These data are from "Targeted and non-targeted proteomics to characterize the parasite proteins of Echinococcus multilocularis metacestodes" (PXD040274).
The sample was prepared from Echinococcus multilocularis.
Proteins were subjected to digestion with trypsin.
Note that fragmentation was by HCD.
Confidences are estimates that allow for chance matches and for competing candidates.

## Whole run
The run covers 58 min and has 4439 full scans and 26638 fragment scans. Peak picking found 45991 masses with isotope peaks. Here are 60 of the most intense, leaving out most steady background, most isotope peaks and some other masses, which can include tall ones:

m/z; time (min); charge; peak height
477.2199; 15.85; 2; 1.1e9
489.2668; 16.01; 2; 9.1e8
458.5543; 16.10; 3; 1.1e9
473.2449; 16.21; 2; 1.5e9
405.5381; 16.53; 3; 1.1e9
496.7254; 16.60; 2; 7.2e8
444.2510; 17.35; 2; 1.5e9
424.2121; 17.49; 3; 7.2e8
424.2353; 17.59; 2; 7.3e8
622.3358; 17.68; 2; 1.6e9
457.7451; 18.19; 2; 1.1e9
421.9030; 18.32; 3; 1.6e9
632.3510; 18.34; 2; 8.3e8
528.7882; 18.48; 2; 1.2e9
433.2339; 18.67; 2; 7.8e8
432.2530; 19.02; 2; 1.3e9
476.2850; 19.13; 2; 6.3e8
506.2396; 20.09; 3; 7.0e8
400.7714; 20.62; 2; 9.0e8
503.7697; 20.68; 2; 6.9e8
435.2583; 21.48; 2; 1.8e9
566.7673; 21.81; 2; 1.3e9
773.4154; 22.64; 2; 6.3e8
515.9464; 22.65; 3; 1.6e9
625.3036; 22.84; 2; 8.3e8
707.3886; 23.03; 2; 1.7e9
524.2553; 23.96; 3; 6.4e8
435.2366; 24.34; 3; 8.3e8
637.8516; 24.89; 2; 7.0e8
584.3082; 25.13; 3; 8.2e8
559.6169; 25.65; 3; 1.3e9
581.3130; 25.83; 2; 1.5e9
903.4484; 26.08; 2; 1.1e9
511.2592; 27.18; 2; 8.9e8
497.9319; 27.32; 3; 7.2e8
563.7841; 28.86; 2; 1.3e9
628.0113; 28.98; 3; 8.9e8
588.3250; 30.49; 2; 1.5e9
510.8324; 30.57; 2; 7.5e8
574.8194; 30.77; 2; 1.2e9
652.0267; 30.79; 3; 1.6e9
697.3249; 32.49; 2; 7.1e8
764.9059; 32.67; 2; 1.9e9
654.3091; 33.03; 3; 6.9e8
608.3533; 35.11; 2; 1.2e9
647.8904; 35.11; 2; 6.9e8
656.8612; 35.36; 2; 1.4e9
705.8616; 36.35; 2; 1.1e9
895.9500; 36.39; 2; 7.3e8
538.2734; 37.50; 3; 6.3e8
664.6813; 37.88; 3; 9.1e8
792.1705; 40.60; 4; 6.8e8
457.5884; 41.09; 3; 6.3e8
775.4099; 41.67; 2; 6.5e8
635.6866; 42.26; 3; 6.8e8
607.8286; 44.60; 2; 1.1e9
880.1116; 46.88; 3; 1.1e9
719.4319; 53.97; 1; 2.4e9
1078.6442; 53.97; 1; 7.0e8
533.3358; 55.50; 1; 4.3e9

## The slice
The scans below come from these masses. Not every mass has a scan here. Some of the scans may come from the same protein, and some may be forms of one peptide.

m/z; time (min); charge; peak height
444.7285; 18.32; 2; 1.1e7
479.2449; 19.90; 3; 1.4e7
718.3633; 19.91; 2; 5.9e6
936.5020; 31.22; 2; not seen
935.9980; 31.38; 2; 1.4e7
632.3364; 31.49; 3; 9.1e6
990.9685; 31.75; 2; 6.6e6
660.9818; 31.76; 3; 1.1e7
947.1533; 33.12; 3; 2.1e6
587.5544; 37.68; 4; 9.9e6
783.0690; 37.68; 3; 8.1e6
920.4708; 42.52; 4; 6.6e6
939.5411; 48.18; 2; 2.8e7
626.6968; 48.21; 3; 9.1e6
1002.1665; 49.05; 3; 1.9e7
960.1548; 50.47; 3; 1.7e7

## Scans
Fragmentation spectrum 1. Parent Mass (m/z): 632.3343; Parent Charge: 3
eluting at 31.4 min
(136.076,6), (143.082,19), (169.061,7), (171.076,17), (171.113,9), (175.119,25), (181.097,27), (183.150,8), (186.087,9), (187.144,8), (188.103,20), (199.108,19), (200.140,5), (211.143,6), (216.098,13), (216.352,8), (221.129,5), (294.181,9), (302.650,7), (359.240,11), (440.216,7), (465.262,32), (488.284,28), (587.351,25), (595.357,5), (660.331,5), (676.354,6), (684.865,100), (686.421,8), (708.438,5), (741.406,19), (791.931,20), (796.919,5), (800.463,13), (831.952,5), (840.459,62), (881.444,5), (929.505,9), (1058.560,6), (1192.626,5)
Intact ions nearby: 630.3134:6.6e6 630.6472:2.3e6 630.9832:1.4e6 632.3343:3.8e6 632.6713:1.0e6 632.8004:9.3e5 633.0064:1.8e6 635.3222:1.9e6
Fragment ions: 175.119 y1; 359.240 y3; 488.284 y4; 660.331 y6; 465.262 y8++; 684.865 y12++; 741.406 y13++; 791.931 y14++; 840.459 y15++; 216.098 b2; 676.354 y12-NH3++; 831.952 y15-NH3++; 188.103 a2; 171.113 TP-CO internal; 181.097 TP-H2O internal; 183.150 IP-CO internal; 199.108 TP internal; 211.143 IP internal; 440.216 PIND internal
Best match: NTPTIPINDLRGDEAIR
ID confidence: very likely
From: Alpha adducin (EmuJ_000104300, A0A087VY88)

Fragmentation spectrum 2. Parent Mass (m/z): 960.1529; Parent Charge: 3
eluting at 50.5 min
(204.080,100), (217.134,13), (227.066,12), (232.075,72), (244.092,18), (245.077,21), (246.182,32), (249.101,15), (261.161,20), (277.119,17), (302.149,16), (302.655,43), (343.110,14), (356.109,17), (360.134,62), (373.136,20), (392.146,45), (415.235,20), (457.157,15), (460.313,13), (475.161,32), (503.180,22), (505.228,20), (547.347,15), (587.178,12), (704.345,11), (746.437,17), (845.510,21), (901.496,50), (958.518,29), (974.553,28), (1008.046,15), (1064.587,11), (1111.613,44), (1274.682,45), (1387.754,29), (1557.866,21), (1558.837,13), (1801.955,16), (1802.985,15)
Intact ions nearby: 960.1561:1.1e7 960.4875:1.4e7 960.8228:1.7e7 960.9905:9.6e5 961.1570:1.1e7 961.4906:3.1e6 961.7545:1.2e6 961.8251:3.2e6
Fragment ions: 246.182 y2; 460.313 y4; 547.347 y5; 746.437 y7; 845.510 y8; 974.553 y9; 1111.613 y10; 1274.682 y11; 1387.754 y12; 1557.866 y14; 901.496 y16++; 958.518 y17++; 1008.046 y18++; 1064.587 y19++; 232.075 b2; 360.134 b3; 475.161 b4; 343.110 b3-NH3; 587.178 b5-NH3; 204.080 a2; 227.066 DE-H2O internal; 244.092 QD internal; 245.077 DE internal; 261.161 FL internal; 277.119 EF internal; 302.149 PFG internal; 373.136 QDE internal; 392.146 DEF internal; 415.235 PFGL internal; 505.228 DEFL internal
Best match: C[Carbamidomethyl]AQDEFLVNPFGLLYHEVQASTLVK
ID confidence: near certain
From: Alpha adducin (EmuJ_000104300, A0A087VY88)

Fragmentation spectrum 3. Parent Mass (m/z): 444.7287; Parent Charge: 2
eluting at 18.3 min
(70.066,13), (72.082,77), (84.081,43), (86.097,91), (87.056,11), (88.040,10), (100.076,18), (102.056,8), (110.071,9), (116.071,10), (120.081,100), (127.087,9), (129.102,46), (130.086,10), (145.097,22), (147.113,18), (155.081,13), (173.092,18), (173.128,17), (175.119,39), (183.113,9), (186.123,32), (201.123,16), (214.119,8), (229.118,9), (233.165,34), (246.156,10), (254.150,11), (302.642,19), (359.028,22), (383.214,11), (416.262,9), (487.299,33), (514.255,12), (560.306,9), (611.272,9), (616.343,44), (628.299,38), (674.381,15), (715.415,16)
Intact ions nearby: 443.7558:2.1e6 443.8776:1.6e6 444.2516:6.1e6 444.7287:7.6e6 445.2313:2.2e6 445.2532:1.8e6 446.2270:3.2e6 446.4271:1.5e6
Fragment ions: 175.119 y1; 246.156 y2; 383.214 y3; 514.255 y4; 628.299 y5; 611.272 y5-NH3; 233.165 a2; 86.097 L/I immonium; 87.056 N immonium; 110.071 H immonium; 120.081 F immonium
Best match: FLNMHAR
ID confidence: near certain
From: Alpha adducin (EmuJ_000104300, A0A087VY88)

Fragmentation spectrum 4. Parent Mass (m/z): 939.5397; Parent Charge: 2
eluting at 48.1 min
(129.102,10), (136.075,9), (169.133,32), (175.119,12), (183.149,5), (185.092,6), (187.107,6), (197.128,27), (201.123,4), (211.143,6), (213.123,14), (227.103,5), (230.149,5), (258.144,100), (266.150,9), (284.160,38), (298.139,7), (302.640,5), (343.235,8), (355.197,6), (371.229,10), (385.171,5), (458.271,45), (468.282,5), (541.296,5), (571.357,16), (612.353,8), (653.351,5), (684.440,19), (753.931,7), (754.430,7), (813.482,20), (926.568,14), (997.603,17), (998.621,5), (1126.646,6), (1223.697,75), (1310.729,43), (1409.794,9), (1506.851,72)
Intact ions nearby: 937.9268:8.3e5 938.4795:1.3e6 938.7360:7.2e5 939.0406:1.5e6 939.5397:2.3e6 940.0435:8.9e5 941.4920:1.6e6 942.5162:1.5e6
Fragment ions: 175.119 y1; 458.271 y4; 571.357 y5; 684.440 y6; 813.482 y7; 926.568 y8; 997.603 y9; 1126.646 y10; 1223.697 y11; 612.353 y11++; 1310.729 y12; 1409.794 y13; 1506.851 y14; 753.931 y14++; 258.144 b3; 371.229 b4; 468.282 b5; 230.149 a3; 343.235 a4; 169.133 PV-CO internal; 183.149 LP-CO internal; 185.092 SP internal; 187.107 VS internal; 197.128 PV internal; 211.143 LP internal; 227.103 PE internal; 266.150 PVS-H2O internal; 284.160 PVS internal; 298.139 PEA internal; 385.171 SPEA internal; 653.351 PEALEL internal; 754.430 y14++ isotope
Best match: SGLLPVSPEALELLPSVR with an M+1 precursor
ID confidence: near certain
From: Alpha adducin (EmuJ_000104300, A0A087VY88)

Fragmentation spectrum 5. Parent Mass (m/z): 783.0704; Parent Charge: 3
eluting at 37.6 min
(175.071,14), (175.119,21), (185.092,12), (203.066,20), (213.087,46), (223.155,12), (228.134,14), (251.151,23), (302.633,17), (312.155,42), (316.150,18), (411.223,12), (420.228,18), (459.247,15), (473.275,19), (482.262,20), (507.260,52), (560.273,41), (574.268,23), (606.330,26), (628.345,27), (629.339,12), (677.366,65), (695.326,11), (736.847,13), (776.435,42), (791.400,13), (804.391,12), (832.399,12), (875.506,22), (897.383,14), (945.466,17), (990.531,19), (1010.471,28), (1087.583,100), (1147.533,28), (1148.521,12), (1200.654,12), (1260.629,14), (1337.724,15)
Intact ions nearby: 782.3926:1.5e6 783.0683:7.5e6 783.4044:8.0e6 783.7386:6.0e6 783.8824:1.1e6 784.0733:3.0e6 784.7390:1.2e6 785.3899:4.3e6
Fragment ions: 420.228 y3; 507.260 y4; 606.330 y5; 677.366 y6; 776.435 y7; 875.506 y8; 990.531 y9; 1087.583 y10; 1200.654 y11; 1337.724 y12; 203.066 b2; 316.150 b3; 897.383 b8; 1010.471 b9; 1147.533 b10; 574.268 b10++; 1260.629 b11; 736.847 b13++; 175.071 a2; 185.092 PD-CO internal; 213.087 PD internal; 223.155 HL-CO internal; 228.134 IN internal; 251.151 HL internal; 312.155 PDV internal; 411.223 PDVV internal; 459.247 AHLH internal; 482.262 PDVVA internal
Best match: SDINC[Carbamidomethyl]VAHLHLPDVVAVSC[Carbamidomethyl]IK
ID confidence: near certain
From: Alpha adducin (EmuJ_000104300, A0A087VY88)

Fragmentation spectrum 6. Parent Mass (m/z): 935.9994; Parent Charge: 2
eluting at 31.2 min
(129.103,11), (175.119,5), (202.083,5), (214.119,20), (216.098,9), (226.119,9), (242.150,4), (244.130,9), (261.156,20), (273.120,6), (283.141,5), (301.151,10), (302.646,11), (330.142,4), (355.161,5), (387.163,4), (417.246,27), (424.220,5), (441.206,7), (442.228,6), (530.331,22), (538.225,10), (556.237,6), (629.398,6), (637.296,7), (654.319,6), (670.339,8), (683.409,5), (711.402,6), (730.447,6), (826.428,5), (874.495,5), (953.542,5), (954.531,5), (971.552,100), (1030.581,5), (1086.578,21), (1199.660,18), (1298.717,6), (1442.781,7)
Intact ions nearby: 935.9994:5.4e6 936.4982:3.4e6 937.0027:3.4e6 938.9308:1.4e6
Fragment ions: 261.156 y2; 417.246 y4; 530.331 y5; 629.398 y6; 730.447 y7; 874.495 y9; 971.552 y10; 1086.578 y11; 1199.660 y12; 1298.717 y13; 1442.781 y15; 214.119 b2; 301.151 b3; 129.103 y1-H2O; 244.130 y2-NH3; 953.542 y10-H2O; 954.531 y10-NH3; 283.141 b3-H2O; 556.237 b6-NH3; 654.319 b7-H2O; 202.083 NS internal; 216.098 SQ internal; 273.120 SQG internal; 330.142 NSQ internal; 387.163 NSQG internal; 442.228 PGSTV internal
Best match: VNSQGSVLDPGSTVLGVNK
ID confidence: near certain
From: Alpha adducin (EmuJ_000104300, A0A087VY88)

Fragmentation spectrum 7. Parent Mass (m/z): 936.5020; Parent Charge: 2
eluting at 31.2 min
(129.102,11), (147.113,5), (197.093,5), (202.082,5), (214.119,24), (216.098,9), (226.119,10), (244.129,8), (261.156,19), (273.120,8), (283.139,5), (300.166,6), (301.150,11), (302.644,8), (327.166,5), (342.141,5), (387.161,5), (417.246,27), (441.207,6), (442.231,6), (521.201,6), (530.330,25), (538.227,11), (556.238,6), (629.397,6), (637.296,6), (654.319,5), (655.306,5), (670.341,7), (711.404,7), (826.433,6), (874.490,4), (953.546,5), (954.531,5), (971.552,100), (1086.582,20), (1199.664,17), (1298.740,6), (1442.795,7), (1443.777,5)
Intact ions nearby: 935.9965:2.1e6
Fragment ions: 147.113 y1; 261.156 y2; 417.246 y4; 530.330 y5; 629.397 y6; 971.552 y10; 1086.582 y11; 1199.664 y12; 1298.740 y13; 1442.795 y15; 214.119 b2; 301.150 b3; 129.102 y1-H2O; 244.129 y2-NH3; 953.546 y10-H2O; 954.531 y10-NH3; 197.093 b2-NH3; 283.139 b3-H2O; 556.238 b6-NH3; 654.319 b7-H2O; 655.306 b7-NH3; 202.082 NS internal; 216.098 SQ internal; 273.120 SQG internal; 387.161 NSQG internal; 442.231 PGSTV internal
Best match: VNSQGSVLDPGSTVLGVNK with an M+1 precursor
ID confidence: near certain
From: Alpha adducin (EmuJ_000104300, A0A087VY88)

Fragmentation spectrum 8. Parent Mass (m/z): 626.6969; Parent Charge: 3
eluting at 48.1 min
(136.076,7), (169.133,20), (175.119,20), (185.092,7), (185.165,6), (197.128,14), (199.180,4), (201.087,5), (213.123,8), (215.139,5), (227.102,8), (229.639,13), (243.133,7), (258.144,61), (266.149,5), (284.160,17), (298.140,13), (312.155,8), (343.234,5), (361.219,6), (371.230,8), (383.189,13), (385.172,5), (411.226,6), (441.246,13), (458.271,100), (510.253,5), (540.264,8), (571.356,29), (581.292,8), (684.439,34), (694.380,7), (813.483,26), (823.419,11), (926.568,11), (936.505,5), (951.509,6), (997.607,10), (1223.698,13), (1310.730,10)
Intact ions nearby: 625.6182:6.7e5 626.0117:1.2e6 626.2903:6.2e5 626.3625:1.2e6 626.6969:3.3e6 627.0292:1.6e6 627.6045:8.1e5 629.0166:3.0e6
Fragment ions: 175.119 y1; 361.219 y3; 458.271 y4; 229.639 y4++; 571.356 y5; 684.439 y6; 813.483 y7; 926.568 y8; 997.607 y9; 1223.698 y11; 1310.730 y12; 258.144 b3; 371.230 b4; 951.509 b10; 441.246 y4-NH3; 343.234 a4; 169.133 PV-CO internal; 185.092 SP internal; 197.128 PV internal; 201.087 EA internal; 215.139 LE-CO internal; 227.102 PE internal; 243.133 LE internal; 266.149 PVS-H2O internal; 284.160 PVS internal; 298.140 PEA internal; 385.172 SPEA internal; 411.226 PEAL internal; 510.253 PVSPE internal; 540.264 PEALE internal; 581.292 PVSPEA internal
Best match: SGLLPVSPEALELLPSVR with an M+1 precursor
ID confidence: near certain
From: Alpha adducin (EmuJ_000104300, A0A087VY88)

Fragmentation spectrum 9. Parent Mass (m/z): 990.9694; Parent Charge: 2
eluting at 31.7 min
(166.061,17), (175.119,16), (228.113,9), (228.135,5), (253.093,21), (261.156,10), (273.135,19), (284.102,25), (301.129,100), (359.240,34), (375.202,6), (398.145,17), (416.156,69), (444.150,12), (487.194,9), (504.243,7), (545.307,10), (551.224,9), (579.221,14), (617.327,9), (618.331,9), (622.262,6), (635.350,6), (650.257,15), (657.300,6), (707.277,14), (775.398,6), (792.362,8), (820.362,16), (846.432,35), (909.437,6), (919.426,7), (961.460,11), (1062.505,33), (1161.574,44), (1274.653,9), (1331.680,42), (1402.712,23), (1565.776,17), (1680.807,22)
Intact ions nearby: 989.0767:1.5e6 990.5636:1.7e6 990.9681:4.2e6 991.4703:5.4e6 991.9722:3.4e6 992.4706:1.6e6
Fragment ions: 175.119 y1; 359.240 y3; 545.307 y5; 775.398 y7; 846.432 y8; 961.460 y9; 1062.505 y10; 1161.574 y11; 1274.653 y12; 1331.680 y13; 1402.712 y14; 1565.776 y15; 1680.807 y16; 909.437 y17++; 301.129 b2; 416.156 b3; 579.221 b4; 650.257 b5; 707.277 b6; 820.362 b7; 919.426 b8; 398.145 b3-H2O; 273.135 a2; 551.224 a4; 622.262 a5; 792.362 a7; 253.093 HD internal; 487.194 HDYA internal
Best match: YHDYAGIVTDATEADAIR
ID confidence: near certain
From: Alpha adducin (EmuJ_000104300, A0A087VY88)

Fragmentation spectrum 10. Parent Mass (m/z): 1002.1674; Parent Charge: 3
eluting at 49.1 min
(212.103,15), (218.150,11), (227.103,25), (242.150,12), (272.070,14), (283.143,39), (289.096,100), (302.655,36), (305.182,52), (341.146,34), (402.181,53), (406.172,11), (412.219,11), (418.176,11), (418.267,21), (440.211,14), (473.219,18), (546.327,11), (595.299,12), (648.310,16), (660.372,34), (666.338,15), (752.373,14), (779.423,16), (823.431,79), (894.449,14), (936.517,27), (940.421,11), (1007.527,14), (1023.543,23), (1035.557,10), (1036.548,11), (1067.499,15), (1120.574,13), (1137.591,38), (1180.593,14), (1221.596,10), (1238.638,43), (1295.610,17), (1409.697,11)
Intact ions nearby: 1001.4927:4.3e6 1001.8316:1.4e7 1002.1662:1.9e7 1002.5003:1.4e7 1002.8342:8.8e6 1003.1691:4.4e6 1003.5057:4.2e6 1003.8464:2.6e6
Fragment ions: 218.150 y2; 305.182 y3; 418.267 y4; 546.327 y5; 660.372 y6; 823.431 y7; 412.219 y7++; 936.517 y8; 1023.543 y9; 1137.591 y10; 1238.638 y11; 289.096 b2; 402.181 b3; 473.219 b4; 1067.499 b9; 1180.593 b10; 1295.610 b11; 648.310 b11++; 1120.574 y10-NH3; 272.070 b2-NH3; 242.150 QL internal; 406.172 YNQ internal
Best match: C[Carbamidomethyl]QLAALC[Carbamidomethyl]HLIDLNGWTNSIYNQISAK with an M+1 precursor
ID confidence: very likely
Alternative assignments: C[Carbamidomethyl]QLAALC[Carbamidomethyl]HLIDLN[Deamidated]GWTNSIYNQISAK - long shot
From: Alpha adducin (EmuJ_000104300, A0A087VY88)

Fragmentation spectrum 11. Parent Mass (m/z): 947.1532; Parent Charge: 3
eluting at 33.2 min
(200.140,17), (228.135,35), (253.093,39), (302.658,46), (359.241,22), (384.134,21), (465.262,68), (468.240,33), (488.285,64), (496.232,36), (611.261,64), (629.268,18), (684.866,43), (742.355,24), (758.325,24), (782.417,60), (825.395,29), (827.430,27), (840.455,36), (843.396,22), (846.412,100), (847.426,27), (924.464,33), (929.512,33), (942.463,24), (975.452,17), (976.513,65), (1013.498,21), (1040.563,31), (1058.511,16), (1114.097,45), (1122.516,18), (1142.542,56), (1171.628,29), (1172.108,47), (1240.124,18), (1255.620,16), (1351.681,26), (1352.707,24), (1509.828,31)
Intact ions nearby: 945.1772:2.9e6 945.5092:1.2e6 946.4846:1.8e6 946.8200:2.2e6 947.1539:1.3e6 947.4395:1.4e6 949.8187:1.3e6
Fragment ions: 359.241 y3; 488.285 y4; 929.512 y8; 465.262 y8++; 684.866 y12++; 840.455 y15++; 976.513 y18++; 1040.563 y19++; 1114.097 y20++; 228.135 b3; 496.232 b5; 611.261 b6; 758.325 b7; 1240.124 b23++; 1351.681 y12-NH3; 200.140 a3; 468.240 a5; 253.093 HD internal; 384.134 MHD internal
Best match: GGIMHDFKGNTPTIPINDLRGDEAIR with an M+2 precursor
ID confidence: very likely
From: Alpha adducin (EmuJ_000104300, A0A087VY88)

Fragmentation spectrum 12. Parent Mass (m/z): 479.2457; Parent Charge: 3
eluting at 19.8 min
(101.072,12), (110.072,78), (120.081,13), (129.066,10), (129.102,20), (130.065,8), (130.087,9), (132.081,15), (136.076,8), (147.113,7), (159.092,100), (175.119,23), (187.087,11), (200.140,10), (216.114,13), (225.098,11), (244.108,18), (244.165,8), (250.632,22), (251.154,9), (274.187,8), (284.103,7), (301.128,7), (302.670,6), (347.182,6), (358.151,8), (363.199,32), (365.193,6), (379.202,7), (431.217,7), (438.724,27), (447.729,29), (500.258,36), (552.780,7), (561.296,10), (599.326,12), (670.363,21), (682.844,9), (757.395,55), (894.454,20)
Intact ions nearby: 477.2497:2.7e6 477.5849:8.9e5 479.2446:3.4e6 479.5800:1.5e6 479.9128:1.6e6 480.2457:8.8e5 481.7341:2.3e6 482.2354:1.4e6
Fragment ions: 175.119 y1; 363.199 y3; 500.258 y4; 250.632 y4++; 599.326 y5; 670.363 y6; 757.395 y7; 379.202 y7++; 894.454 y8; 447.729 y8++; 561.296 y10++; 682.844 y12++; 129.066 b2; 438.724 y8-H2O++; 552.780 y10-NH3++; 101.072 a2; 216.114 GW-CO internal; 225.098 HS internal; 244.108 GW internal; 301.128 WN internal; 358.151 GWN internal; 365.193 NLH internal; 110.072 H immonium; 159.092 W immonium
Best match: AGWNLHSAVHSTR
ID confidence: near certain
From: Alpha adducin (EmuJ_000104300, A0A087VY88)

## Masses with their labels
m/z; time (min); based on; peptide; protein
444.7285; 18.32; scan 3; FLNMHAR; Alpha adducin (A0A087VY88)
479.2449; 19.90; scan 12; AGWNLHSAVHSTR; Alpha adducin (A0A087VY88)
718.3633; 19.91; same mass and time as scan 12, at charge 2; AGWNLHSAVHSTR; Alpha adducin (A0A087VY88)
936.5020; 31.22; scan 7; VNSQGSVLDPGSTVLGVNK with an M+1 precursor; Alpha adducin (A0A087VY88)
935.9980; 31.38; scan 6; VNSQGSVLDPGSTVLGVNK; Alpha adducin (A0A087VY88)
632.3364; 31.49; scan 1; NTPTIPINDLRGDEAIR; Alpha adducin (A0A087VY88)
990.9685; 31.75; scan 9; YHDYAGIVTDATEADAIR; Alpha adducin (A0A087VY88)
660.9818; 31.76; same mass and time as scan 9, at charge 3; YHDYAGIVTDATEADAIR; Alpha adducin (A0A087VY88)
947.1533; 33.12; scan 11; GGIMHDFKGNTPTIPINDLRGDEAIR with an M+2 precursor; Alpha adducin (A0A087VY88)
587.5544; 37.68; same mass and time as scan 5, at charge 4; SDINC[Carbamidomethyl]VAHLHLPDVVAVSC[Carbamidomethyl]IK; Alpha adducin (A0A087VY88)
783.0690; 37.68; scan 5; SDINC[Carbamidomethyl]VAHLHLPDVVAVSC[Carbamidomethyl]IK; Alpha adducin (A0A087VY88)
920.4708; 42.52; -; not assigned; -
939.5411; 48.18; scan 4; SGLLPVSPEALELLPSVR with an M+1 precursor; Alpha adducin (A0A087VY88)
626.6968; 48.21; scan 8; SGLLPVSPEALELLPSVR with an M+1 precursor; Alpha adducin (A0A087VY88)
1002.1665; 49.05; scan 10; C[Carbamidomethyl]QLAALC[Carbamidomethyl]HLIDLNGWTNSIYNQISAK with an M+1 precursor; Alpha adducin (A0A087VY88)
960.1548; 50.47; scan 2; C[Carbamidomethyl]AQDEFLVNPFGLLYHEVQASTLVK; Alpha adducin (A0A087VY88)

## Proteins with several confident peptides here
- Scans 1, 2, 3, 4, 5, 6, 7, 8, 9, 10, 11 and 12: 10 peptides of Alpha adducin (EmuJ_000104300, A0A087VY88). These scans cover residues 54-86 and 96-235 of its 635 residues.